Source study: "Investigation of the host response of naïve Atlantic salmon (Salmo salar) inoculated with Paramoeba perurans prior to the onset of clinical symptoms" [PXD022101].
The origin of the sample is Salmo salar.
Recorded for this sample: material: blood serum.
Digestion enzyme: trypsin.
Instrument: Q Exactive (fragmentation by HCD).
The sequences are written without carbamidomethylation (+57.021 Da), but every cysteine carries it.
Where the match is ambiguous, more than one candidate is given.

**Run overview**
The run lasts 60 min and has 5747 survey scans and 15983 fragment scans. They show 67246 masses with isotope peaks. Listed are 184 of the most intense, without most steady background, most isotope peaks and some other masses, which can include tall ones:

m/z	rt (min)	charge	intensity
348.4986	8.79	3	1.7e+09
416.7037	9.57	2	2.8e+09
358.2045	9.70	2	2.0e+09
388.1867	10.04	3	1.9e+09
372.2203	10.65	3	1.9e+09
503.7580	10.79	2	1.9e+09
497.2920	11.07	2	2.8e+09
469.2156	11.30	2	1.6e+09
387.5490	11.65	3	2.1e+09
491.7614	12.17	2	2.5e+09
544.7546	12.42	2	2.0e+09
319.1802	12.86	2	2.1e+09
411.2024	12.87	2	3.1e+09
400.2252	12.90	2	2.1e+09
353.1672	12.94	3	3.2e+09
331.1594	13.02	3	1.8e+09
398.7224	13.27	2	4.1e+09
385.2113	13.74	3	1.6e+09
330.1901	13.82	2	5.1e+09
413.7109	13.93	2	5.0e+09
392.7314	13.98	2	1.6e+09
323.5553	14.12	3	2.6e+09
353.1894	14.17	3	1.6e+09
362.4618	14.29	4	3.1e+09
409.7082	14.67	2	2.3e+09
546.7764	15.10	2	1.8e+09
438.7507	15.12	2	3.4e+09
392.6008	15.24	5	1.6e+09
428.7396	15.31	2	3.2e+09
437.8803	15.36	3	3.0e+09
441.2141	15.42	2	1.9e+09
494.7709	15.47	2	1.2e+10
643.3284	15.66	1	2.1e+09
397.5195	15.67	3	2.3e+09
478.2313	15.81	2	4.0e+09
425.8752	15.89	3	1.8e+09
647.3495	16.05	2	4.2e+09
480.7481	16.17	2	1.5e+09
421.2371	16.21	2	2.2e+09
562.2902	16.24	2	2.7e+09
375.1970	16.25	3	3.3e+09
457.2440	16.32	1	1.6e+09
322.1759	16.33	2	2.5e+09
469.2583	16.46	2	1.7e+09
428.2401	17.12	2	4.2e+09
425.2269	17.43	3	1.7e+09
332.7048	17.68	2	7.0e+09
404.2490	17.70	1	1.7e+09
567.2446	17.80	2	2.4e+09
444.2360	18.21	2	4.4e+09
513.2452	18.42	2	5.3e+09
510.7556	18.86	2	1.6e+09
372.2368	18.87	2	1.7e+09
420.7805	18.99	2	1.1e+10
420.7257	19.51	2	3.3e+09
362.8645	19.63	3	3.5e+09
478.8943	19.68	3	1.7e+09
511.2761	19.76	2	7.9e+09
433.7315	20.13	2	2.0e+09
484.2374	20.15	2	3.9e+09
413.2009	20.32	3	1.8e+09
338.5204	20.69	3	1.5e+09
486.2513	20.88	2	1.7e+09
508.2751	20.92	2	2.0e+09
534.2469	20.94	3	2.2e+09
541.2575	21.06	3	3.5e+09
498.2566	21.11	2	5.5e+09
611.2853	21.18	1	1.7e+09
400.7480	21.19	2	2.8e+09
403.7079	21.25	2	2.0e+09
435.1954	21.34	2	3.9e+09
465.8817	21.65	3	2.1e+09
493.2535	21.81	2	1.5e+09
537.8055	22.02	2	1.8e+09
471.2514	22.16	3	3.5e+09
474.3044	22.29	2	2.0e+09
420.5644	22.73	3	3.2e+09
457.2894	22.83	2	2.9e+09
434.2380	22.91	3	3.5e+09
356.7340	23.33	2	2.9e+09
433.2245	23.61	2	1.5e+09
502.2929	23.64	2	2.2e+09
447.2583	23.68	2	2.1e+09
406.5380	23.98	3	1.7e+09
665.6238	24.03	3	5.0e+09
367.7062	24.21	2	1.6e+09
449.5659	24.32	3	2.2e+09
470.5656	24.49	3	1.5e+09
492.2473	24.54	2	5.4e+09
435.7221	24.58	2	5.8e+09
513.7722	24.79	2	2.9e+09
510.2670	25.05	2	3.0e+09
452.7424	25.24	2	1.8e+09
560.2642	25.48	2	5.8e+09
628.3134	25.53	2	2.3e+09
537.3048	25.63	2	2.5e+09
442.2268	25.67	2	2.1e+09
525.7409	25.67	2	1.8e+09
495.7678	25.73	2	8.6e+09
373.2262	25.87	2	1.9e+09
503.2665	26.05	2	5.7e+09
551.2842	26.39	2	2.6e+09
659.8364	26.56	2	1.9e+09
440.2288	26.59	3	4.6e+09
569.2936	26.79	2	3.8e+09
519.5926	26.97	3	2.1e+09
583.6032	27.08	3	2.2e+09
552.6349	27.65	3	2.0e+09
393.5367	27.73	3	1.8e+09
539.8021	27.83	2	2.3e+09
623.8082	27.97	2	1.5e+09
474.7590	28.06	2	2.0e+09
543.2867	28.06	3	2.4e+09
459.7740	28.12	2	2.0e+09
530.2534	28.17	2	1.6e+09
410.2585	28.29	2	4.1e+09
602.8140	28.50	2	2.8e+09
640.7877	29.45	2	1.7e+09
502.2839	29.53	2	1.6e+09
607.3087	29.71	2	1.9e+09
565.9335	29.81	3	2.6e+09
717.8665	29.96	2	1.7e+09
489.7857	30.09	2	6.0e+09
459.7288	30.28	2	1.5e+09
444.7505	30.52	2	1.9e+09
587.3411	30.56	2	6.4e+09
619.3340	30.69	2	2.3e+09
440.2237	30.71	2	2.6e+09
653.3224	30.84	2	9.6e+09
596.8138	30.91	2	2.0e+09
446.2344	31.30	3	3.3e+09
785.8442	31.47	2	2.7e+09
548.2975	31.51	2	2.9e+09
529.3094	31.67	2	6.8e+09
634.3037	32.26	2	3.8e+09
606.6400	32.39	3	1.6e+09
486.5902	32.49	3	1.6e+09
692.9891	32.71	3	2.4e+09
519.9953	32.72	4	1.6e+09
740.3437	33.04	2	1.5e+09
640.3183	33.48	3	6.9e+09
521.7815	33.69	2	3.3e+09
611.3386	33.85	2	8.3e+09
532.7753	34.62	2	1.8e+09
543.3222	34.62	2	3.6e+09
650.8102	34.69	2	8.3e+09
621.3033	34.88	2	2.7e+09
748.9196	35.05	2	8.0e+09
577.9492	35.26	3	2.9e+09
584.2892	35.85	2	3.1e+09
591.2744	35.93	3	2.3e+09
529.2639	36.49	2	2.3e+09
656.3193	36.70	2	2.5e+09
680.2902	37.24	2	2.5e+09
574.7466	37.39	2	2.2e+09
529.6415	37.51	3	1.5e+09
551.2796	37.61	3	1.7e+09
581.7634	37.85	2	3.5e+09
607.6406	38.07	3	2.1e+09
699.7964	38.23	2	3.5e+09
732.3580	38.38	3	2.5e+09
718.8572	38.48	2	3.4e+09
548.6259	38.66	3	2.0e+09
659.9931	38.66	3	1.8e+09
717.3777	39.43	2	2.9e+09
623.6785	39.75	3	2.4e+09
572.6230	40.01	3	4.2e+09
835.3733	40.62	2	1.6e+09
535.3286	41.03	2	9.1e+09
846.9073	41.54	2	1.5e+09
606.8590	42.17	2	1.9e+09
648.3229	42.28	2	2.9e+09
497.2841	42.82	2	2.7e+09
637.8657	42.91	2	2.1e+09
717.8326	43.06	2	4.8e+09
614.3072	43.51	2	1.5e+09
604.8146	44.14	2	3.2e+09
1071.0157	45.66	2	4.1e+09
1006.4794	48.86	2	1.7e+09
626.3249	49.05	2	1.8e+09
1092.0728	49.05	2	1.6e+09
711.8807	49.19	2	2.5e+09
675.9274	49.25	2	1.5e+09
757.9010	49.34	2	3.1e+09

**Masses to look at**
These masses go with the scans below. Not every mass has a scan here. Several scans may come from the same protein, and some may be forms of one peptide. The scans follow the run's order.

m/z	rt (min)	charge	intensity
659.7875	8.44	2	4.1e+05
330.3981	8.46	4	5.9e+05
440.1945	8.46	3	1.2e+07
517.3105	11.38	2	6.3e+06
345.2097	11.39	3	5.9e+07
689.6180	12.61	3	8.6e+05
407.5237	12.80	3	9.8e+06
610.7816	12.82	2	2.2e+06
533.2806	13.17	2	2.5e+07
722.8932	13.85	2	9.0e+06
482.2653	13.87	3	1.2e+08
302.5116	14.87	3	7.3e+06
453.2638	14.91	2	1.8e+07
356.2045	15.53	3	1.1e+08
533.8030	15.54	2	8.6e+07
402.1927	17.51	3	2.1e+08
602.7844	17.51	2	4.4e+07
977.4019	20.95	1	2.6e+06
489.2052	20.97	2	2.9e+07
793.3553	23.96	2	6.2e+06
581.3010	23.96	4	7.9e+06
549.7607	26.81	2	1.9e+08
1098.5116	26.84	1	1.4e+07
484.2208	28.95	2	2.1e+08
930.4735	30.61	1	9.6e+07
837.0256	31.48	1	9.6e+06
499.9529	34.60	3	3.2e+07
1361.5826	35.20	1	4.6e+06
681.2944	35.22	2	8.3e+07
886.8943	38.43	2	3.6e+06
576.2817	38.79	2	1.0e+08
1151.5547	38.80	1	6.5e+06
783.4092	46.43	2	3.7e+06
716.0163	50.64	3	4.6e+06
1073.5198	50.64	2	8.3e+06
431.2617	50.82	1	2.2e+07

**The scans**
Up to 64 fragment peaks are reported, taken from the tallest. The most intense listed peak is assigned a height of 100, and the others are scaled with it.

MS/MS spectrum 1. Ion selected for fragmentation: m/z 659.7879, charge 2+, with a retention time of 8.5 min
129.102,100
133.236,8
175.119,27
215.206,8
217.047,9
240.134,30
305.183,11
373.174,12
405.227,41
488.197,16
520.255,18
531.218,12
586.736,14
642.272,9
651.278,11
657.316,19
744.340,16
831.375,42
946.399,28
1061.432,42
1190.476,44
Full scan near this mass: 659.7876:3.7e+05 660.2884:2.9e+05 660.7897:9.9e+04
Peaks accounted for: 175.119 y1; 405.227 y3; 520.255 y4; 657.316 y5; 744.340 y6; 831.375 y7; 946.399 y8; 1061.432 y9; 531.218 y9^2+; 1190.476 y10; 373.174 b3; 488.197 b4; 586.736 y10-H2O^2+; 240.134 b2-H2O; 651.278 parent-NH3^2+
Best match: KEDDSSHDMVR
Reliability: 0.99
From: EGF-like domain-containing protein (LOC106606371, A0A1S3S0Q1)

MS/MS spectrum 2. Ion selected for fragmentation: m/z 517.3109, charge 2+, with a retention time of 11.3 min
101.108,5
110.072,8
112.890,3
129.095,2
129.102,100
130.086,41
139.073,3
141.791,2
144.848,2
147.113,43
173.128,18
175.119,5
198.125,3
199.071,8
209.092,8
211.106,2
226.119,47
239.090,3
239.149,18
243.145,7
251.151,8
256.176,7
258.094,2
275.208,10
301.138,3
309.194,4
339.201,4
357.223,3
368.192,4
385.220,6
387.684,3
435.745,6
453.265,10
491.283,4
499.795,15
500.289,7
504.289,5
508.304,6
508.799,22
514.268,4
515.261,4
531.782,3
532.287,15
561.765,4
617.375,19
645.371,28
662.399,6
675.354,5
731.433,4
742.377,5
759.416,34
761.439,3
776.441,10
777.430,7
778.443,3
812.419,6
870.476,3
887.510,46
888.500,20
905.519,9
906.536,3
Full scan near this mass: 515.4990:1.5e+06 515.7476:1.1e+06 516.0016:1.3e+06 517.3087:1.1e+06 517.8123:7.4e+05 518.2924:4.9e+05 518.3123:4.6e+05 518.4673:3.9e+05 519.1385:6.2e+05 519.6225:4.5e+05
Peaks accounted for: 147.113 y1; 275.208 y2; 778.443 y6; 256.176 b2; 385.220 b3; 532.287 b4; 645.371 b5; 759.416 b6; 887.510 b7; 129.102 y1-H2O; 130.086 y1-NH3; 239.149 b2-NH3; 368.192 b3-NH3; 515.261 b4-NH3; 870.476 b7-NH3; 435.745 b7-NH3^2+; 357.223 a3; 504.289 a4; 617.375 a5; 508.304 parent-H2O^2+; 508.799 parent-NH3^2+; 243.145 internal NK; 101.108 imm(K)
Best match: VREFLNKK
Reliability: 0.99
From: EGF-like domain-containing protein (LOC106606371, A0A1S3S0Q1)

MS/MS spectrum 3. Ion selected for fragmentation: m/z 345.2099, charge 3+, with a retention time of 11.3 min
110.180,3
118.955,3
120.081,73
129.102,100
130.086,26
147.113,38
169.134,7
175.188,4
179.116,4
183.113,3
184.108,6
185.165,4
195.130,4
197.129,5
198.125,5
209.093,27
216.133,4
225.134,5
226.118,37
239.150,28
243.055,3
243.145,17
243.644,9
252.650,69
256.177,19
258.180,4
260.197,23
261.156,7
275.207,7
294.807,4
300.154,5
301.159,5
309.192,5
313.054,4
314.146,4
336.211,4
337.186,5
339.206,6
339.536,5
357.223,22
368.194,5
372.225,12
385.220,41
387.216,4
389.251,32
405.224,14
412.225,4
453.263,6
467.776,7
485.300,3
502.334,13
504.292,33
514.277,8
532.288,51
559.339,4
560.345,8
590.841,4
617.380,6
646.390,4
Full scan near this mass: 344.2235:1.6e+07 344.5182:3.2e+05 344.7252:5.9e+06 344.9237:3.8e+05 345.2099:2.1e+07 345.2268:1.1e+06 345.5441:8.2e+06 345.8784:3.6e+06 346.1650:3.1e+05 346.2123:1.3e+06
The same neutral mass as scan 2, in a different charge state and at about the same time. Recurring here: scan 2's b2, b3, b4, y1 and y2.
Peaks accounted for: 147.113 y1; 275.207 y2; 389.251 y3; 195.130 y3^2+; 502.334 y4; 467.776 y7^2+; 256.177 b2; 385.220 b3; 532.288 b4; 129.102 y1-H2O; 130.086 y1-NH3; 258.180 y2-NH3; 372.225 y3-NH3; 239.150 b2-NH3; 120.081 b2-NH3^2+; 368.194 b3-NH3; 184.108 b3-H2O^2+; 514.277 b4-H2O; 357.223 a3; 504.292 a4; 339.206 parent-H2O^3+; 339.536 parent-NH3^3+; 243.145 internal NK
Best match: VREFLNKK
Reliability: 0.99
From: EGF-like domain-containing protein (LOC106606371, A0A1S3S0Q1)

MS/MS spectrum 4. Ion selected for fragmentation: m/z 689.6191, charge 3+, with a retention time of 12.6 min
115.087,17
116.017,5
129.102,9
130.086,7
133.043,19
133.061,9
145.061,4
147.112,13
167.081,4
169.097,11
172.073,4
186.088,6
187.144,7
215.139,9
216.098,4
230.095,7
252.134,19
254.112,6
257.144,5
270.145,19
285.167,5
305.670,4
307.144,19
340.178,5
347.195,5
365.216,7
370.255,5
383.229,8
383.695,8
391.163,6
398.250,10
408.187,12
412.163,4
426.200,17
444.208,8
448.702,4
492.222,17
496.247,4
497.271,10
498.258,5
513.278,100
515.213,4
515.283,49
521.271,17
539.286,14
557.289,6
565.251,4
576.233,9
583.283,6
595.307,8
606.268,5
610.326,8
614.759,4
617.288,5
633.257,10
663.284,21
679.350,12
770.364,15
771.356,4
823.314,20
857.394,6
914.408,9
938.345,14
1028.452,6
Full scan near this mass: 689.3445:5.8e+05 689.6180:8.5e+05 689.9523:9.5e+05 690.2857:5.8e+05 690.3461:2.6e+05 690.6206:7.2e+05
Peaks accounted for: 147.112 y1; 307.144 y2; 492.222 y4; 606.268 y5; 663.284 y6; 823.314 y7; 412.163 y7^2+; 938.345 y8; 285.167 b2; 398.250 b3; 513.278 b4; 257.144 b4^2+; 610.326 b5; 305.670 b5^2+; 770.364 b6; 857.394 b7; 914.408 b8; 1028.452 b9; 565.251 b10^2+; 129.102 y1-H2O; 130.086 y1-NH3; 496.247 b4-NH3; 448.702 b8-H2O^2+; 370.255 a3; 145.061 internal SG; 172.073 internal GN; 186.088 internal GQ; 216.098 internal NT; 133.043 imm(C(cam))
Best match: RQLDPCSGNTDCGNGQCK
Reliability: 0.99
From: EGF-like domain-containing protein (LOC106606371, A0A1S3S0Q1)

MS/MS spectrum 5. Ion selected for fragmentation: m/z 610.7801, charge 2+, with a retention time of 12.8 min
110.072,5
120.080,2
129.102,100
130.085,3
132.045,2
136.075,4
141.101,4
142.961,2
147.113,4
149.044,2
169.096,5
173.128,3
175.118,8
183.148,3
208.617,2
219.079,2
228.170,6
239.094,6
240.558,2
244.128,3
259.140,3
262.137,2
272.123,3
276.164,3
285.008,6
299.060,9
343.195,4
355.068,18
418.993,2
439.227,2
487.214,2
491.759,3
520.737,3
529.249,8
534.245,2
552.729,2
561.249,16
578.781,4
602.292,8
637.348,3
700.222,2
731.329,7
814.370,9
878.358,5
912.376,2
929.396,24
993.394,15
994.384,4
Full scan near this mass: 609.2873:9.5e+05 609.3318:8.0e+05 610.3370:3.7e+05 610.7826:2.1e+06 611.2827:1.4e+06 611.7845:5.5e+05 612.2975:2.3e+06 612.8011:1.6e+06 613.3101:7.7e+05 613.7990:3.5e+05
Peaks accounted for: 175.118 y1; 276.164 y2; 439.227 y3; 602.292 y4; 731.329 y5; 878.358 y6; 993.394 y7; 561.249 y8^2+; 228.170 b2; 343.195 b3; 259.140 y2-NH3; 814.370 y6-CH4SO; 929.396 y7-CH4SO; 529.249 y8-CH4SO^2+; 552.729 y8-NH3^2+; 578.781 parent-CH4SO^2+; 136.075 imm(Y)
Best match: VKDM[Oxidation]EYYTR
Reliability: 0.99
From: EGF-like domain-containing protein (LOC106606371, A0A1S3S0Q1)

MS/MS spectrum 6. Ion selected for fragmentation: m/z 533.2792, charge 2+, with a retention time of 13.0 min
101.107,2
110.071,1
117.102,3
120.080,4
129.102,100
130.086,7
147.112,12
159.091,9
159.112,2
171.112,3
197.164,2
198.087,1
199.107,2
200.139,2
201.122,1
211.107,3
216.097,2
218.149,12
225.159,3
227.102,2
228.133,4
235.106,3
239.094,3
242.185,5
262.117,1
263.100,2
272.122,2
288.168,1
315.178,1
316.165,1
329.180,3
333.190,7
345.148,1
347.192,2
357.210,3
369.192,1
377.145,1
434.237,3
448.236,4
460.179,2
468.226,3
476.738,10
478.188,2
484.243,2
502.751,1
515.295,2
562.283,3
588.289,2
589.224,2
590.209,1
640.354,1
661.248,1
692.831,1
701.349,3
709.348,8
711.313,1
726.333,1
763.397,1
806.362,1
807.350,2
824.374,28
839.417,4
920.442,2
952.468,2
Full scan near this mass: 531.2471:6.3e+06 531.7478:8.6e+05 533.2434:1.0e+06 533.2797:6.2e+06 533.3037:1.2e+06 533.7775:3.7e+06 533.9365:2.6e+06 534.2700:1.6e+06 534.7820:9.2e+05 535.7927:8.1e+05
Peaks accounted for: 147.112 y1; 218.149 y2; 347.192 y3; 448.236 y4; 562.283 y5; 709.348 y6; 824.374 y7; 952.468 y8; 476.738 y8^2+; 242.185 b2; 357.210 b3; 129.102 y1-H2O; 130.086 y1-NH3; 200.139 y2-H2O; 201.122 y2-NH3; 329.180 y3-H2O; 806.362 y7-H2O; 807.350 y7-NH3; 468.226 y8-NH3^2+; 225.159 b2-NH3; 377.145 internal DFN; 478.188 internal DFNT; 101.107 imm(K); 120.080 imm(F)
Best match: LKDFNTEAK
Reliability: 0.99
From: EGF-like domain-containing protein (LOC106606371, A0A1S3S0Q1)

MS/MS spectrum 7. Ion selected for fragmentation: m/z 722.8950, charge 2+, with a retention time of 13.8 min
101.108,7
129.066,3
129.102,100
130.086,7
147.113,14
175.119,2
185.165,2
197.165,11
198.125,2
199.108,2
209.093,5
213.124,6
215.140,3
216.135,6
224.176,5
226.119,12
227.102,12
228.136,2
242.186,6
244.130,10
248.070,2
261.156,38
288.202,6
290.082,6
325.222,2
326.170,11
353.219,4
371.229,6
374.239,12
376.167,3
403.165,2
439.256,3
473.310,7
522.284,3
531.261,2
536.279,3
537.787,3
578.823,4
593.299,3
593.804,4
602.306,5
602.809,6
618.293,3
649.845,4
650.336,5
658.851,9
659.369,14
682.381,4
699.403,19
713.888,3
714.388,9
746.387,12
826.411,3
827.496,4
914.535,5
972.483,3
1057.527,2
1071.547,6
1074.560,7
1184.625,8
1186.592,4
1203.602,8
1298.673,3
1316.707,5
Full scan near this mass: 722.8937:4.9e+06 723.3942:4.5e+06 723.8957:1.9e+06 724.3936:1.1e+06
Peaks accounted for: 147.113 y1; 261.156 y2; 374.239 y3; 473.310 y4; 699.403 y6; 827.496 y7; 914.535 y8; 1074.560 y9; 537.787 y9^2+; 1203.602 y10; 602.306 y10^2+; 1316.707 y11; 658.851 y11^2+; 242.186 b2; 371.229 b3; 531.261 b4; 618.293 b5; 746.387 b6; 972.483 b8; 1071.547 b9; 536.279 b9^2+; 1184.625 b10; 1298.673 b11; 649.845 b11^2+; 129.102 y1-H2O; 130.086 y1-NH3; 244.130 y2-NH3; 682.381 y6-NH3; 1057.527 y9-NH3; 1186.592 y10-NH3; 593.299 y10-H2O^2+; 650.336 y11-NH3^2+; 224.176 b2-H2O; 353.219 b3-H2O; 826.411 b7-NH3; 101.108 a1; 713.888 parent-H2O^2+; 714.388 parent-NH3^2+; 198.125 internal SK-H2O; 199.108 internal PE-CO; 209.093 internal PE-H2O; 216.135 internal SK; 227.102 internal PE; 228.136 internal LN; 248.070 internal CS; 290.082 internal EC; 326.170 internal PEV; 376.167 internal CSK; 403.165 internal IEC; 439.256 internal PEVL; 593.804 y10-H2O^2+ M+1; 602.809 y10^2+ M+1
Best match: KIECSKPEVLNK
Reliability: 0.99
From: EGF-like domain-containing protein (LOC106606371, A0A1S3S0Q1)

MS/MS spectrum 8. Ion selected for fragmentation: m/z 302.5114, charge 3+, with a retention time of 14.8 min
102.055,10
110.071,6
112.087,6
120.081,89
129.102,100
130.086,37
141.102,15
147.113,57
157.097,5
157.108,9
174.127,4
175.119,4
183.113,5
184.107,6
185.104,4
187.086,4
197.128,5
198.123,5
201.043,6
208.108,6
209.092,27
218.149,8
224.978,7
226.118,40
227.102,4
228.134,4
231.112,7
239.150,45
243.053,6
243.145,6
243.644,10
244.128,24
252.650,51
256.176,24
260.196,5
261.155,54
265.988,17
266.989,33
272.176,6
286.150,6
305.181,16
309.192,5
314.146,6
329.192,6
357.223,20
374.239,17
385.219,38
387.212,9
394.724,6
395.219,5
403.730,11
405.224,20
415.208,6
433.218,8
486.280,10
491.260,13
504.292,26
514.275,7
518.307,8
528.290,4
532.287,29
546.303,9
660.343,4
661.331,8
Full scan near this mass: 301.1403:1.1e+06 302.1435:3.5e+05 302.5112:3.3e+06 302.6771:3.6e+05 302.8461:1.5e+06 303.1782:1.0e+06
Against scan 2, this peptide measures about 128.09 Da lighter. The peaks in common include scan 2's b2, b3, b4 and y1.
Peaks accounted for: 147.113 y1; 261.155 y2; 374.239 y3; 403.730 y6^2+; 256.176 b2; 385.219 b3; 532.287 b4; 129.102 y1-H2O; 130.086 y1-NH3; 243.145 y2-H2O; 244.128 y2-NH3; 394.724 y6-H2O^2+; 395.219 y6-NH3^2+; 239.150 b2-NH3; 120.081 b2-NH3^2+; 184.107 b3-H2O^2+; 514.275 b4-H2O; 357.223 a3; 504.292 a4; 228.134 internal LN; 286.150 internal RE; 415.208 internal REF-H2O; 433.218 internal REF; 546.303 internal REFL; 102.055 imm(E); 112.087 imm(R-NH3)
Best match: VREFLNK
Reliability: 0.99
From: EGF-like domain-containing protein (LOC106606371, A0A1S3S0Q1)

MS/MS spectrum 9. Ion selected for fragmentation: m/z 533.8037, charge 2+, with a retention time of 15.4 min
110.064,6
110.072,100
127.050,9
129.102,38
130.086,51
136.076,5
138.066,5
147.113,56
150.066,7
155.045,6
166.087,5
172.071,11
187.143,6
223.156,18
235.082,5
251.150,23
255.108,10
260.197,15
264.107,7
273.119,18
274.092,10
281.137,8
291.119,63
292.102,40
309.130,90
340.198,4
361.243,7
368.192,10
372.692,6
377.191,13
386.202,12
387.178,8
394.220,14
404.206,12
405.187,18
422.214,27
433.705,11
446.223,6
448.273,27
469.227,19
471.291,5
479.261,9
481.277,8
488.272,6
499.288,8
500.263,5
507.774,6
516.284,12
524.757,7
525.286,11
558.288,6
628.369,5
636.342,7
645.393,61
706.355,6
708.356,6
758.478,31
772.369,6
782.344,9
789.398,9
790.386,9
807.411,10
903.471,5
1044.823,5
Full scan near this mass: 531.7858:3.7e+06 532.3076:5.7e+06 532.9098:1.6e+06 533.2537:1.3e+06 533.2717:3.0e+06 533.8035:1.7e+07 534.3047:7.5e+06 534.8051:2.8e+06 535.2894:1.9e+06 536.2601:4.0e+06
Peaks accounted for: 147.113 y1; 260.197 y2; 361.243 y3; 645.393 y6; 758.478 y7; 448.273 y8^2+; 172.071 b2; 309.130 b3; 422.214 b4; 706.355 b7; 807.411 b8; 404.206 b8^2+; 129.102 y1-H2O; 130.086 y1-NH3; 628.369 y6-NH3; 155.045 b2-NH3; 291.119 b3-H2O; 292.102 b3-NH3; 405.187 b4-NH3; 789.398 b8-H2O; 790.386 b8-NH3; 903.471 b9-NH3; 281.137 a3; 394.220 a4; 525.286 parent-NH3^2+; 223.156 internal HL-CO; 251.150 internal HL; 255.108 internal GNT-H2O; 273.119 internal GNT; 386.202 internal IGNT; 110.072 imm(H)
Best match: GNHLIGNTIK
Reliability: 0.99
From: EGF-like domain-containing protein (LOC106606371, A0A1S3S0Q1)

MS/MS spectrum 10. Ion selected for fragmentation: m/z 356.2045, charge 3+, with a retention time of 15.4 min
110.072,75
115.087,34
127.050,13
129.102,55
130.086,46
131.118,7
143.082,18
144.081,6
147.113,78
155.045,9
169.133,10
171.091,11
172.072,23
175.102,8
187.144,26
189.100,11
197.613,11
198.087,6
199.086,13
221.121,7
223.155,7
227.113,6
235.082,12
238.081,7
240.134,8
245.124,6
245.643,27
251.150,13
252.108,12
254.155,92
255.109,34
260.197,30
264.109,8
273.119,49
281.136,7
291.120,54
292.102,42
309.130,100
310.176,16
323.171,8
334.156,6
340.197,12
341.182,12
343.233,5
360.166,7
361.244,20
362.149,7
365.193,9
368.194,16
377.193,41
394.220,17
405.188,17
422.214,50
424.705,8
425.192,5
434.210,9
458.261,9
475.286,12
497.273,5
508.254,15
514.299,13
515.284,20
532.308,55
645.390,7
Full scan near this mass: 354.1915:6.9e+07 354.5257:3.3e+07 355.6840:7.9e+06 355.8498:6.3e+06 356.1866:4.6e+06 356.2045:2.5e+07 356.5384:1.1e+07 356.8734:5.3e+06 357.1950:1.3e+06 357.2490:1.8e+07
The same neutral mass as scan 9, in a different charge state and at about the same time. Recurring here: scan 9's b2, b3, b4, y1, y2, y3 and y6.
Peaks accounted for: 147.113 y1; 260.197 y2; 361.244 y3; 475.286 y4; 532.308 y5; 645.390 y6; 172.072 b2; 309.130 b3; 422.214 b4; 129.102 y1-H2O; 130.086 y1-NH3; 343.233 y3-H2O; 458.261 y4-NH3; 514.299 y5-H2O; 515.284 y5-NH3; 155.045 b2-NH3; 291.120 b3-H2O; 292.102 b3-NH3; 405.188 b4-NH3; 281.136 a3; 394.220 a4; 223.155 internal HL-CO; 251.150 internal HL; 252.108 internal NH; 255.109 internal GNT-H2O; 273.119 internal GNT; 365.193 internal NHL; 110.072 imm(H)
Best match: GNHLIGNTIK
Reliability: 0.99
From: EGF-like domain-containing protein (LOC106606371, A0A1S3S0Q1)

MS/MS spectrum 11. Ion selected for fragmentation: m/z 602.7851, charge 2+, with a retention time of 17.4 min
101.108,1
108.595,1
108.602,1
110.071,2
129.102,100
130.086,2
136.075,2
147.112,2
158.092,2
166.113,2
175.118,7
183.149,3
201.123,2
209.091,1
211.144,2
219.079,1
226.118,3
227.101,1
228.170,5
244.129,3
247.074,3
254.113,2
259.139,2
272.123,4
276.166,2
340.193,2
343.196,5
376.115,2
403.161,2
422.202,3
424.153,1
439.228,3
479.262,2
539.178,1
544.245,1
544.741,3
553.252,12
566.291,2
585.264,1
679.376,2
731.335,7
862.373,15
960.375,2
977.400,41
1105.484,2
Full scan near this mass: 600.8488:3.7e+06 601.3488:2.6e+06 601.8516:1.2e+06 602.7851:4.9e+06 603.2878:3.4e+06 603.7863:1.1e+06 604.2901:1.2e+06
Against scan 5, the neutral mass is about 15.99 Da lighter. The peaks in common include scan 5's b2, b3, y1, y2, y3 and y5. Shifted by that mass, divided by the ion's charge: scan 5's y6 to 862.373, y7 to 977.400, y8^2+ to 553.252.
Peaks accounted for: 175.118 y1; 276.166 y2; 439.228 y3; 731.335 y5; 862.373 y6; 977.400 y7; 553.252 y8^2+; 228.170 b2; 343.196 b3; 158.092 y1-NH3; 259.139 y2-NH3; 422.202 y3-NH3; 960.375 y7-NH3; 544.245 y8-H2O^2+; 544.741 y8-NH3^2+; 211.144 b2-NH3; 585.264 b5-H2O; 219.079 internal DM-CO; 244.129 internal KD; 247.074 internal DM; 376.115 internal DME; 424.153 internal MEY; 539.178 internal DMEY; 101.108 imm(K); 136.075 imm(Y)
Best match: VKDMEYYTR
Reliability: 0.99
From: EGF-like domain-containing protein (LOC106606371, A0A1S3S0Q1)

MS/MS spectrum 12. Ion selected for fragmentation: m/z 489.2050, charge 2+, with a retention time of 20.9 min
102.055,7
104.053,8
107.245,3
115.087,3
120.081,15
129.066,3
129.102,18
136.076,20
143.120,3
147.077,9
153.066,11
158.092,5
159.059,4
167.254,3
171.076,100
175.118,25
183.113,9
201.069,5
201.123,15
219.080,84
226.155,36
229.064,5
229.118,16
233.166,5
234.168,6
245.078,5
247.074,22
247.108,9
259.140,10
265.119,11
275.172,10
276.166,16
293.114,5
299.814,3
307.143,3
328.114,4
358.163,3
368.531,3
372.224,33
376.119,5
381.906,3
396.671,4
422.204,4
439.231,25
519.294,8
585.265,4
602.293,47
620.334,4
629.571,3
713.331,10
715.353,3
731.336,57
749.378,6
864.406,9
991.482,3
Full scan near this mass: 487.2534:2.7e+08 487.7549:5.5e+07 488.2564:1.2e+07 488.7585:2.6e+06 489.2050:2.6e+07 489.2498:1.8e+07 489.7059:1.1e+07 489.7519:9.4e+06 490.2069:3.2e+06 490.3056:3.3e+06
Against scan 11, the neutral mass is about 227.16 Da lighter. The peaks in common include scan 11's y1, y2, y3 and y5.
Peaks accounted for: 175.118 y1; 276.166 y2; 439.231 y3; 602.293 y4; 731.336 y5; 247.074 b2; 376.119 b3; 158.092 y1-NH3; 259.140 y2-NH3; 422.204 y3-NH3; 585.265 y4-NH3; 713.331 y5-H2O; 229.064 b2-H2O; 219.080 a2; 247.108 internal YT-H2O; 265.119 internal YT; 293.114 internal EY; 102.055 imm(E); 104.053 imm(M); 136.076 imm(Y)
Best match: DMEYYTR
Reliability: 0.99
From: EGF-like domain-containing protein (LOC106606371, A0A1S3S0Q1)
Likely interfering peptide: IDETFPKQ [z=2] - 147.077 y1; 229.118 b2; 275.172 y2; 358.163 b3; 372.224 y3; 519.294 y4; 749.378 y6; 864.406 y7

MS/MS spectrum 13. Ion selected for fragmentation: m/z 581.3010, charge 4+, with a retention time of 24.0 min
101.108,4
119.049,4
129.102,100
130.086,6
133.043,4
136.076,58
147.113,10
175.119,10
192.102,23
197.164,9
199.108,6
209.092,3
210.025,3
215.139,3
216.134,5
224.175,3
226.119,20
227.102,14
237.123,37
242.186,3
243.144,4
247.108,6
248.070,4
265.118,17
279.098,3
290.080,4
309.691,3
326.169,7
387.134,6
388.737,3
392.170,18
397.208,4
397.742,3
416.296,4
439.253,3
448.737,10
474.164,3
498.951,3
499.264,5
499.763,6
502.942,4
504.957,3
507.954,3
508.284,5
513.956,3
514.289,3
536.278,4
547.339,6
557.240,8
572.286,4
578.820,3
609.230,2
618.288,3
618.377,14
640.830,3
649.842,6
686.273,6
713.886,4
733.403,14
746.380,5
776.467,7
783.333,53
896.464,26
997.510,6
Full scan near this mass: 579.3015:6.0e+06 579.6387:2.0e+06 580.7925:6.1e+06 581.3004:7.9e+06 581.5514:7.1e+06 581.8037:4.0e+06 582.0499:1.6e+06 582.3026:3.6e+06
Compared with scan 7, the neutral mass is about 877.40 Da heavier. Shared peaks include that scan's b2, b5, b6, b9^2+, b11^2+ and y1.
Peaks accounted for: 147.113 y1; 397.208 y3; 199.108 y3^2+; 557.240 y4; 686.273 y5; 783.333 y6; 392.170 y6^2+; 896.464 y15^2+; 242.186 b2; 618.288 b5; 746.380 b6; 536.278 b9^2+; 649.842 b11^2+; 713.886 b12^2+; 513.956 b13^3+; 129.102 y1-H2O; 130.086 y1-NH3; 224.175 b2-H2O; 640.830 b11-H2O^2+; 101.108 a1; 326.169 internal PEV; 387.134 internal PEC; 439.253 internal PEVL; 474.164 internal PECS; 133.043 imm(C(cam)); 136.076 imm(Y); 514.289 b13^3+ M+1
Best match: KIECSKPEVLNKLPECSYK
Reliability: 0.99
From: EGF-like domain-containing protein (LOC106606371, A0A1S3S0Q1)

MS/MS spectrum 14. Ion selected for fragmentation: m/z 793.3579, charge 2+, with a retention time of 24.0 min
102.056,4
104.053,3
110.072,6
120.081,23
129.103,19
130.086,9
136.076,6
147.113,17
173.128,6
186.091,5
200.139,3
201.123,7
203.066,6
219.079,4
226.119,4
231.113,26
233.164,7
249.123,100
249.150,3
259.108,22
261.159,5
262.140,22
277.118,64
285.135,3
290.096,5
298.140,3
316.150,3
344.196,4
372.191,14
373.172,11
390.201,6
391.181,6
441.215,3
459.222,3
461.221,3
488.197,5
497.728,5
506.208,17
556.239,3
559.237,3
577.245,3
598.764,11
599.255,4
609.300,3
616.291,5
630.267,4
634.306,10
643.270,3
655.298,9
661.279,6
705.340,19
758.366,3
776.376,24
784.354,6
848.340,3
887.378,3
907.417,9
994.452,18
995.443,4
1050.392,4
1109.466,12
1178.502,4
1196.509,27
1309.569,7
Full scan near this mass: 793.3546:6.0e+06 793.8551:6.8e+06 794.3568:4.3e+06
Peaks accounted for: 147.113 y1; 262.140 y2; 391.181 y3; 506.208 y4; 634.306 y5; 705.340 y6; 776.376 y7; 907.417 y8; 994.452 y9; 497.728 y9^2+; 1109.466 y10; 1196.509 y11; 598.764 y11^2+; 655.298 y12^2+; 277.118 b2; 390.201 b3; 129.103 y1-H2O; 130.086 y1-NH3; 373.172 y3-H2O; 488.197 y4-H2O; 616.291 y5-H2O; 758.366 y7-H2O; 259.108 b2-H2O; 372.191 b3-H2O; 459.222 b4-H2O; 661.279 b6-H2O; 1178.502 b11-NH3; 102.056 a1; 249.123 a2; 784.354 parent-H2O^2+; 173.128 internal LS-CO; 200.139 internal AK; 201.123 internal LS; 203.066 internal SD; 219.079 internal SM; 233.164 internal FL-CO; 261.159 internal FL; 290.096 internal SDS; 298.140 internal LSD-H2O; 316.150 internal LSD; 104.053 imm(M); 120.081 imm(F)
Best match: EFLSDSMAAKDEDK
Reliability: 0.99
From: EGF-like domain-containing protein (LOC106606371, A0A1S3S0Q1)

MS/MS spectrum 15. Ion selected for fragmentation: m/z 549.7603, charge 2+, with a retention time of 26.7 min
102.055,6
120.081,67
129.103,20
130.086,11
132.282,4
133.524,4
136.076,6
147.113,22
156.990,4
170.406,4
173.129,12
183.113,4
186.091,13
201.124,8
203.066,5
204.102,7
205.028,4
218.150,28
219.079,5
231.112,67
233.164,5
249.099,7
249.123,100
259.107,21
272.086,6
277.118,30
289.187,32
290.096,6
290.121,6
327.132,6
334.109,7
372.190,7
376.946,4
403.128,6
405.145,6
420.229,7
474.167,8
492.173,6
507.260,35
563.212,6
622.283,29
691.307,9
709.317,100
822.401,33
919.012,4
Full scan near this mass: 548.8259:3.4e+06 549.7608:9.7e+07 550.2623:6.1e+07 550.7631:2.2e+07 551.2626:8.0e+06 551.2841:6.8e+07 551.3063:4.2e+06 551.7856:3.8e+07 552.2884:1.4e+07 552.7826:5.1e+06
Compared with scan 14, the neutral mass is about 487.20 Da lighter. Shared peaks include scan 14's b2 and y1. Moved by the same mass: that scan's y6 to 218.150 (y2 here), y7 to 289.187 (y3 here), y8 to 420.229 (y4 here), y9 to 507.260 (y5 here), y10 to 622.283 (y6 here).
Peaks accounted for: 147.113 y1; 218.150 y2; 289.187 y3; 420.229 y4; 507.260 y5; 622.283 y6; 709.317 y7; 822.401 y8; 277.118 b2; 129.103 y1-H2O; 130.086 y1-NH3; 201.124 y2-NH3; 691.307 y7-H2O; 259.107 b2-H2O; 372.190 b3-H2O; 102.055 a1; 249.123 a2; 203.066 internal SD; 219.079 internal SM; 272.086 internal SDS-H2O; 290.096 internal SDS; 334.109 internal DSM; 405.145 internal DSMA; 120.081 imm(F)
Best match: EFLSDSMAAK
Reliability: 0.99
From: EGF-like domain-containing protein (LOC106606371, A0A1S3S0Q1)

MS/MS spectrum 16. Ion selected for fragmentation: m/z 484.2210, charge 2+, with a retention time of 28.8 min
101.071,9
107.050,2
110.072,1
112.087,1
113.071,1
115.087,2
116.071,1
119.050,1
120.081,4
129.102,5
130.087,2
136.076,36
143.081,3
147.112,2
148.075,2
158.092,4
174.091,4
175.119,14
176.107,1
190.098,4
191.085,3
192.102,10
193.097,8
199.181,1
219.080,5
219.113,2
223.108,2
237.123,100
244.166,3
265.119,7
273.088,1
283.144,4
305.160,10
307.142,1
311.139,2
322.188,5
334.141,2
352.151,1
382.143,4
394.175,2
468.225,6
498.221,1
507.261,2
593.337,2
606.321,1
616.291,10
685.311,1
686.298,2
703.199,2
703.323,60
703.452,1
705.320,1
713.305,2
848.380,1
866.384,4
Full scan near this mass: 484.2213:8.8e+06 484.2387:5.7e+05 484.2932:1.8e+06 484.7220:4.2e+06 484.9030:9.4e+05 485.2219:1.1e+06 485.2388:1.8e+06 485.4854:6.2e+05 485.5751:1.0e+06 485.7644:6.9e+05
Peaks accounted for: 175.119 y1; 322.188 y2; 616.291 y4; 703.323 y5; 866.384 y6; 265.119 b2; 352.151 b3; 158.092 y1-NH3; 305.160 y2-NH3; 468.225 y3-NH3; 685.311 y5-H2O; 686.298 y5-NH3; 848.380 y6-H2O; 334.141 b3-H2O; 237.123 a2; 191.085 internal SM-CO; 219.080 internal SM; 283.144 internal YF-CO; 311.139 internal YF; 382.143 internal YSM; 112.087 imm(R-NH3); 120.081 imm(F); 136.076 imm(Y)
Best match: TYSMYFR
Reliability: 0.99
From: EGF-like domain-containing protein (LOC106606371, A0A1S3S0Q1)

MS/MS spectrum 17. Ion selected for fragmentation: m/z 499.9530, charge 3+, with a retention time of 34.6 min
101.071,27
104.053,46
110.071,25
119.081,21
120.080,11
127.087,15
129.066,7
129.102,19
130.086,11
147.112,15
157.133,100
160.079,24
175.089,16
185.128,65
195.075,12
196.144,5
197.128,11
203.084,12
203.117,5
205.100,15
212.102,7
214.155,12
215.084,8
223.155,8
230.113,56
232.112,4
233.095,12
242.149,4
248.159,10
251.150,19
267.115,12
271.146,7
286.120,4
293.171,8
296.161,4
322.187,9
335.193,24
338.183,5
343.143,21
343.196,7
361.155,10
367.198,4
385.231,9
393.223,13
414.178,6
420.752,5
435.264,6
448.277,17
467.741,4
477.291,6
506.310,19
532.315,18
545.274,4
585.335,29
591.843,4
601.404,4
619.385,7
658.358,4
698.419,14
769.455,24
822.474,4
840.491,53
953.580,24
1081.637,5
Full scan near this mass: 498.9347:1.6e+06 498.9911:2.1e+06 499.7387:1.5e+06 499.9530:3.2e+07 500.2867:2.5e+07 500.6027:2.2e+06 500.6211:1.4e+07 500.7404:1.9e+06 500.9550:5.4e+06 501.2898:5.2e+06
Peaks accounted for: 147.112 y1; 248.159 y2; 335.193 y3; 448.277 y4; 585.335 y5; 293.171 y5^2+; 698.419 y6; 769.455 y7; 385.231 y7^2+; 840.491 y8; 420.752 y8^2+; 953.580 y9; 477.291 y9^2+; 1081.637 y10; 591.843 y11^2+; 185.128 b2; 545.274 b5; 658.358 b6; 129.102 y1-H2O; 130.086 y1-NH3; 822.474 y8-H2O; 532.315 y10-H2O^2+; 157.133 a2; 175.089 internal AM-CO; 203.084 internal AM; 205.100 internal MT-CO; 212.102 internal TQ-H2O; 214.155 internal QI-CO; 215.084 internal MT-H2O; 223.155 internal IH-CO; 230.113 internal TQ; 233.095 internal MT; 242.149 internal QI; 251.150 internal IH; 322.187 internal AIH; 338.183 internal HIS; 343.143 internal MTQ-H2O; 343.196 internal TQI; 361.155 internal MTQ; 393.223 internal AAIH; 101.071 imm(Q); 104.053 imm(M); 110.071 imm(H)
Best match: LAMTQIAAIHISTK
Reliability: 0.99
From: EGF-like domain-containing protein (LOC106606371, A0A1S3S0Q1)

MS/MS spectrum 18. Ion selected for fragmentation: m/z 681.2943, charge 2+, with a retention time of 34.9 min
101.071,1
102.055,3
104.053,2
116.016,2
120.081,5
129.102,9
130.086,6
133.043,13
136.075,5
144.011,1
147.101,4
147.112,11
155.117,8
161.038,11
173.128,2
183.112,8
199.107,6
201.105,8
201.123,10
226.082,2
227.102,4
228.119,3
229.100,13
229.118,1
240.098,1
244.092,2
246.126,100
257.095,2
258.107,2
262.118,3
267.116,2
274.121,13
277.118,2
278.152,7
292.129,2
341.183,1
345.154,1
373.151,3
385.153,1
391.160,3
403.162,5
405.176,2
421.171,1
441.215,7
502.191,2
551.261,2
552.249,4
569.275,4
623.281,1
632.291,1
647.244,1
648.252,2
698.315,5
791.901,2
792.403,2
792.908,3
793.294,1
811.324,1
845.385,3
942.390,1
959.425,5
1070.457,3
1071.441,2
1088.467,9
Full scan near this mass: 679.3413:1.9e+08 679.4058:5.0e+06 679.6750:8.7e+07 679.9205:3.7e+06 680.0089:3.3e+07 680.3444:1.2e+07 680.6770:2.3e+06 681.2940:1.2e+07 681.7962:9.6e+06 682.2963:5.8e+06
Peaks accounted for: 147.112 y1; 278.152 y2; 441.215 y3; 569.275 y4; 698.315 y5; 845.385 y6; 959.425 y7; 1088.467 y8; 274.121 b2; 403.162 b3; 129.102 y1-H2O; 130.086 y1-NH3; 551.261 y4-H2O; 552.249 y4-NH3; 942.390 y7-NH3; 1070.457 y8-H2O; 1071.441 y8-NH3; 385.153 b3-H2O; 647.244 b5-NH3; 133.043 a1; 246.126 a2; 226.082 internal EN-H2O; 240.098 internal EQ-H2O; 244.092 internal EN; 258.107 internal EQ; 262.118 internal NF; 277.118 internal FE; 292.129 internal QY; 373.151 internal ENF-H2O; 391.160 internal ENF; 405.176 internal FEQ; 421.171 internal EQY; 101.071 imm(Q); 102.055 imm(E); 104.053 imm(M); 120.081 imm(F); 136.075 imm(Y)
Best match: CIENFEQYMK
Reliability: 0.99
From: EGF-like domain-containing protein (LOC106606371, A0A1S3S0Q1)

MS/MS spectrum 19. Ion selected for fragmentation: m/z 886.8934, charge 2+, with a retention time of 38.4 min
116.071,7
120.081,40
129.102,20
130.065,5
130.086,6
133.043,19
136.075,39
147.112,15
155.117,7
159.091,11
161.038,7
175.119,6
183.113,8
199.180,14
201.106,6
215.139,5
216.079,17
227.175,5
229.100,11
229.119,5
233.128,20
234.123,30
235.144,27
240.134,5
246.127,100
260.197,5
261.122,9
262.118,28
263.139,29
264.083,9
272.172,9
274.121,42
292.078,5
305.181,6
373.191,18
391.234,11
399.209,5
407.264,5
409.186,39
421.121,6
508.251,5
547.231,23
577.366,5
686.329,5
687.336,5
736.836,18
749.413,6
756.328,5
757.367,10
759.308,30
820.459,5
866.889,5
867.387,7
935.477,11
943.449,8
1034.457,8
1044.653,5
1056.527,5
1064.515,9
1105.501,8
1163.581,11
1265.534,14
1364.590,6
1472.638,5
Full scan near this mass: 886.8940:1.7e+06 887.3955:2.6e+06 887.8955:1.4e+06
Peaks accounted for: no assignments
Best match: unassigned

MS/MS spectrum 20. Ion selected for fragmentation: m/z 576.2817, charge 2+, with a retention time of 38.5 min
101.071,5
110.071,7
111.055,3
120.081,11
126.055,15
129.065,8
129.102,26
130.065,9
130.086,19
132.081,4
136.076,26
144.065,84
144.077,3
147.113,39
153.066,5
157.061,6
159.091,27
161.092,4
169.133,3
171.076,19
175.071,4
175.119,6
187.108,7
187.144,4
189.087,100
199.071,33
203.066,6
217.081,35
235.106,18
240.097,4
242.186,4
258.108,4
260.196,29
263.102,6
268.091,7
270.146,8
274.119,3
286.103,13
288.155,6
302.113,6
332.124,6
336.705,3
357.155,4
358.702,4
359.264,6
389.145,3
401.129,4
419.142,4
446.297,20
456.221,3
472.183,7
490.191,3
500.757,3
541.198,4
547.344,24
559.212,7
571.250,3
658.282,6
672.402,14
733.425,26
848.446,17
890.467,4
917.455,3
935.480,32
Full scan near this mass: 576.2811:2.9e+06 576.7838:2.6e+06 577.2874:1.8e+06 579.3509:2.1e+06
Peaks accounted for: 147.113 y1; 260.196 y2; 359.264 y3; 446.297 y4; 547.344 y5; 733.425 y6; 848.446 y7; 935.480 y8; 217.081 b2; 419.142 b4; 129.102 y1-H2O; 130.086 y1-NH3; 242.186 y2-H2O; 358.702 y6-NH3^2+; 199.071 b2-H2O; 286.103 b3-H2O; 401.129 b4-H2O; 189.087 a2; 175.071 internal SD-CO; 187.108 internal SV; 203.066 internal SD; 270.146 internal TSV-H2O; 274.119 internal DW-CO; 288.155 internal TSV; 302.113 internal DW; 389.145 internal SDW; 490.191 internal TSDW; 159.091 imm(W)
Best match: DTSDWTSVLK
Reliability: 0.99
From: EGF-like domain-containing protein (LOC106606371, A0A1S3S0Q1)

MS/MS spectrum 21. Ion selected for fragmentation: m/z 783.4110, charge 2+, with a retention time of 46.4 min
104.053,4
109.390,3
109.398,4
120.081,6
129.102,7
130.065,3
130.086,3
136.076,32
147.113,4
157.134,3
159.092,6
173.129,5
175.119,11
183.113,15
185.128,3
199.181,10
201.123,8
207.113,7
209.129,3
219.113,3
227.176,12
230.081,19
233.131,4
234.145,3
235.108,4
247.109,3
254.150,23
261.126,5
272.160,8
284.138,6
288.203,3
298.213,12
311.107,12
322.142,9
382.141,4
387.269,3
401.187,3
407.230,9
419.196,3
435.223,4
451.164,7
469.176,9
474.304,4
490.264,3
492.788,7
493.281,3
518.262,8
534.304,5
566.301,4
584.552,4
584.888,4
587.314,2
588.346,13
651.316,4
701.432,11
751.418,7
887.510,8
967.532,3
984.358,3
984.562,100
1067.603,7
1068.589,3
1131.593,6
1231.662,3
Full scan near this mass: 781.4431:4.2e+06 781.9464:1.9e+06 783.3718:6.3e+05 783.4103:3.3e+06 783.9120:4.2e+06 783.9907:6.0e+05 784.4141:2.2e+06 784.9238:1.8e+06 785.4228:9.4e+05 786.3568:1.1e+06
Peaks accounted for: 175.119 y1; 288.203 y2; 387.269 y3; 474.304 y4; 588.346 y5; 701.432 y6; 887.510 y7; 984.562 y8; 492.788 y8^2+; 1131.593 y9; 566.301 y9^2+; 201.123 b2; 272.160 b3; 435.223 b4; 967.532 y8-NH3; 1067.603 y9-CH4SO; 534.304 y9-CH4SO^2+; 183.113 b2-H2O; 254.150 b3-H2O; 518.262 b5-CH4SO; 173.129 a2; 407.230 a4; 207.113 internal AY-CO; 235.108 internal AY; 284.138 internal PW; 311.107 internal YM[Oxidation]; 322.142 internal SAY; 382.141 internal AYM[Oxidation]; 469.176 internal SAYM[Oxidation]; 104.053 imm(M); 136.076 imm(Y); 159.092 imm(W)
Best match: LSAYM[Oxidation]PWINSVLR
Reliability: 0.99
From: Haptoglobin-like (LOC106598822, A0A1S3R0A6)

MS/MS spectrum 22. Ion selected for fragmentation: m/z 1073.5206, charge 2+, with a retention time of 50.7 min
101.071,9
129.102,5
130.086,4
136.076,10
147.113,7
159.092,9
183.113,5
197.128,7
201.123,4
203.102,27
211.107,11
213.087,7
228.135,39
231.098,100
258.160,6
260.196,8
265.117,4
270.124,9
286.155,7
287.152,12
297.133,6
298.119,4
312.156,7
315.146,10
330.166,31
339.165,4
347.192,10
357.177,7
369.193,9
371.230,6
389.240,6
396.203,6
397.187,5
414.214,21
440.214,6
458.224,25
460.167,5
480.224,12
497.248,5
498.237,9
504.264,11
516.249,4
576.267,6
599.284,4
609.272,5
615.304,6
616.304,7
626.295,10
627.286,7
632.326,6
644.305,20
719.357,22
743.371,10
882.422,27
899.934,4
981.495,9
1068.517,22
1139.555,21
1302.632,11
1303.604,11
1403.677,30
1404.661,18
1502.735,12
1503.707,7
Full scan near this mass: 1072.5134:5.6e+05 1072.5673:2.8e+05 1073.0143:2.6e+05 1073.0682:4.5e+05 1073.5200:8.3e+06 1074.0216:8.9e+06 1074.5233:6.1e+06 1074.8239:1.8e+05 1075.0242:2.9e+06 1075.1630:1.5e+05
Peaks accounted for: 147.113 y1; 260.196 y2; 389.240 y3; 504.264 y4; 632.326 y5; 719.357 y6; 882.422 y7; 981.495 y8; 1068.517 y9; 1139.555 y10; 1302.632 y11; 1403.677 y12; 1502.735 y13; 231.098 b2; 330.166 b3; 458.224 b4; 644.305 b5; 743.371 b6; 129.102 y1-H2O; 130.086 y1-NH3; 371.230 y3-H2O; 615.304 y5-NH3; 899.934 y15-H2O^2+; 213.087 b2-H2O; 312.156 b3-H2O; 440.214 b4-H2O; 626.295 b5-H2O; 203.102 a2; 616.304 a5; 183.113 internal VT-H2O; 201.123 internal VT; 228.135 internal VQ; 258.160 internal WV-CO; 265.117 internal TY; 286.155 internal WV; 287.152 internal QW-CO; 315.146 internal QW; 339.165 internal EVQ-H2O; 357.177 internal EVQ; 414.214 internal VQW; 460.167 internal SQDE; 101.071 imm(Q); 136.076 imm(Y); 159.092 imm(W)
Best match: TEVQWVTYASVYSQDELK
Reliability: 0.99
From: EGF-like domain-containing protein (LOC106606371, A0A1S3S0Q1)

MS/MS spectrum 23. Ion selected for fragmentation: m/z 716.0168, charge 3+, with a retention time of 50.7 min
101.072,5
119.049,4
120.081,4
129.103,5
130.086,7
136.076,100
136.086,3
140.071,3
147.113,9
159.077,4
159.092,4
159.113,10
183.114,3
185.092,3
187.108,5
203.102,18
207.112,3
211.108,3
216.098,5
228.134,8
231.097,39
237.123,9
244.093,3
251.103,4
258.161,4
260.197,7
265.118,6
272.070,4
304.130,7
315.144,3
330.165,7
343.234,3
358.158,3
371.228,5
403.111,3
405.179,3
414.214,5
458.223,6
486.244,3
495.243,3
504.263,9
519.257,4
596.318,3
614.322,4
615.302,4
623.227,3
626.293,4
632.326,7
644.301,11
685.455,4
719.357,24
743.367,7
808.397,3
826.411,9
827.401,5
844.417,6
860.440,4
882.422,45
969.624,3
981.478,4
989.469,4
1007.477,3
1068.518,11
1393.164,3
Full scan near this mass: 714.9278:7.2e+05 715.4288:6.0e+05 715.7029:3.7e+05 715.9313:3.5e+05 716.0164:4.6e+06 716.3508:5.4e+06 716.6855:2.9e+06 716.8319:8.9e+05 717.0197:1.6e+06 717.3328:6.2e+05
Same neutral mass as scan 22, at another charge and at about the same time. The peaks in common include that scan's y1, y2, y4, y5, y6, y7, y8 and y9.
Peaks accounted for: 147.113 y1; 260.197 y2; 504.263 y4; 632.326 y5; 719.357 y6; 882.422 y7; 981.478 y8; 1068.518 y9; 231.097 b2; 330.165 b3; 458.223 b4; 644.301 b5; 743.367 b6; 844.417 b7; 1007.477 b8; 129.103 y1-H2O; 130.086 y1-NH3; 371.228 y3-H2O; 614.322 y5-H2O; 615.302 y5-NH3; 626.293 b5-H2O; 826.411 b7-H2O; 827.401 b7-NH3; 989.469 b8-H2O; 203.102 a2; 159.077 internal AS; 159.113 internal SV-CO; 187.108 internal SV; 216.098 internal SQ; 228.134 internal VQ; 237.123 internal TY-CO; 244.093 internal QD; 251.103 internal YS; 265.118 internal TY; 315.144 internal QW; 358.158 internal DEL; 414.214 internal VQW; 101.072 imm(Q); 136.076 imm(Y); 159.092 imm(W)
Best match: TEVQWVTYASVYSQDELK
Reliability: 0.99
From: EGF-like domain-containing protein (LOC106606371, A0A1S3S0Q1)

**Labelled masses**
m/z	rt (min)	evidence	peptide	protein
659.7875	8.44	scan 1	KEDDSSHDMVR	EGF-like domain-containing protein (A0A1S3S0Q1)
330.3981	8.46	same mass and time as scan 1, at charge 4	KEDDSSHDMVR	EGF-like domain-containing protein (A0A1S3S0Q1)
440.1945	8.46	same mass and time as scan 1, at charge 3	KEDDSSHDMVR	EGF-like domain-containing protein (A0A1S3S0Q1)
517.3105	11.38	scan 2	VREFLNKK	EGF-like domain-containing protein (A0A1S3S0Q1)
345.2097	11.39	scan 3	VREFLNKK	EGF-like domain-containing protein (A0A1S3S0Q1)
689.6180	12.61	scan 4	RQLDPCSGNTDCGNGQCK	EGF-like domain-containing protein (A0A1S3S0Q1)
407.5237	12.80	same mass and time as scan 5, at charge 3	VKDM[Oxidation]EYYTR	EGF-like domain-containing protein (A0A1S3S0Q1)
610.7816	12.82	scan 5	VKDM[Oxidation]EYYTR	EGF-like domain-containing protein (A0A1S3S0Q1)
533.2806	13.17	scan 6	LKDFNTEAK	EGF-like domain-containing protein (A0A1S3S0Q1)
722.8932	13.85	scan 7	KIECSKPEVLNK	EGF-like domain-containing protein (A0A1S3S0Q1)
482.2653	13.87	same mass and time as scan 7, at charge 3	KIECSKPEVLNK	EGF-like domain-containing protein (A0A1S3S0Q1)
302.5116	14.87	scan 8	VREFLNK	EGF-like domain-containing protein (A0A1S3S0Q1)
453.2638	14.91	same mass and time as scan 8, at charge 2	VREFLNK	EGF-like domain-containing protein (A0A1S3S0Q1)
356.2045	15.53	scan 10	GNHLIGNTIK	EGF-like domain-containing protein (A0A1S3S0Q1)
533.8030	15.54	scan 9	GNHLIGNTIK	EGF-like domain-containing protein (A0A1S3S0Q1)
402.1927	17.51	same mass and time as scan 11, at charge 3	VKDMEYYTR	EGF-like domain-containing protein (A0A1S3S0Q1)
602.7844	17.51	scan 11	VKDMEYYTR	EGF-like domain-containing protein (A0A1S3S0Q1)
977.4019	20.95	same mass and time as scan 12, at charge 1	DMEYYTR	EGF-like domain-containing protein (A0A1S3S0Q1)
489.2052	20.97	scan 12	DMEYYTR	EGF-like domain-containing protein (A0A1S3S0Q1)
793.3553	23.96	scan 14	EFLSDSMAAKDEDK	EGF-like domain-containing protein (A0A1S3S0Q1)
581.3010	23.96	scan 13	KIECSKPEVLNKLPECSYK	EGF-like domain-containing protein (A0A1S3S0Q1)
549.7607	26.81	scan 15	EFLSDSMAAK	EGF-like domain-containing protein (A0A1S3S0Q1)
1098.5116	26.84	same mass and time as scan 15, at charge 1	EFLSDSMAAK	EGF-like domain-containing protein (A0A1S3S0Q1)
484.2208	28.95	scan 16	TYSMYFR	EGF-like domain-containing protein (A0A1S3S0Q1)
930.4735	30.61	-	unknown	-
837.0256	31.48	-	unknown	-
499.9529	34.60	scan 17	LAMTQIAAIHISTK	EGF-like domain-containing protein (A0A1S3S0Q1)
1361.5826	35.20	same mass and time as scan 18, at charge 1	CIENFEQYMK	EGF-like domain-containing protein (A0A1S3S0Q1)
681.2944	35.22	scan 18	CIENFEQYMK	EGF-like domain-containing protein (A0A1S3S0Q1)
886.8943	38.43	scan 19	unknown	-
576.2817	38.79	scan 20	DTSDWTSVLK	EGF-like domain-containing protein (A0A1S3S0Q1)
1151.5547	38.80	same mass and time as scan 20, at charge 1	DTSDWTSVLK	EGF-like domain-containing protein (A0A1S3S0Q1)
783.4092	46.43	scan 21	LSAYM[Oxidation]PWINSVLR	Haptoglobin-like (A0A1S3R0A6)
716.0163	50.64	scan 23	TEVQWVTYASVYSQDELK	EGF-like domain-containing protein (A0A1S3S0Q1)
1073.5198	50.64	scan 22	TEVQWVTYASVYSQDELK	EGF-like domain-containing protein (A0A1S3S0Q1)
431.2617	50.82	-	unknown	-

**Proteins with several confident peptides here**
- Scans 1, 2, 3, 4, 5, 6, 7, 8, 9, 10, 11, 12, 13, 14, 15, 16, 17, 18, 20, 22 and 23: 17 peptides of EGF-like domain-containing protein (LOC106606371, A0A1S3S0Q1). These scans cover residues 22-30, 55-64, 125-142, 152-165, 221-227, 243-251, 273-282, 303-310, 323-333, 352-361, 370-388, 399-412 and 444-461 of its 512 residues.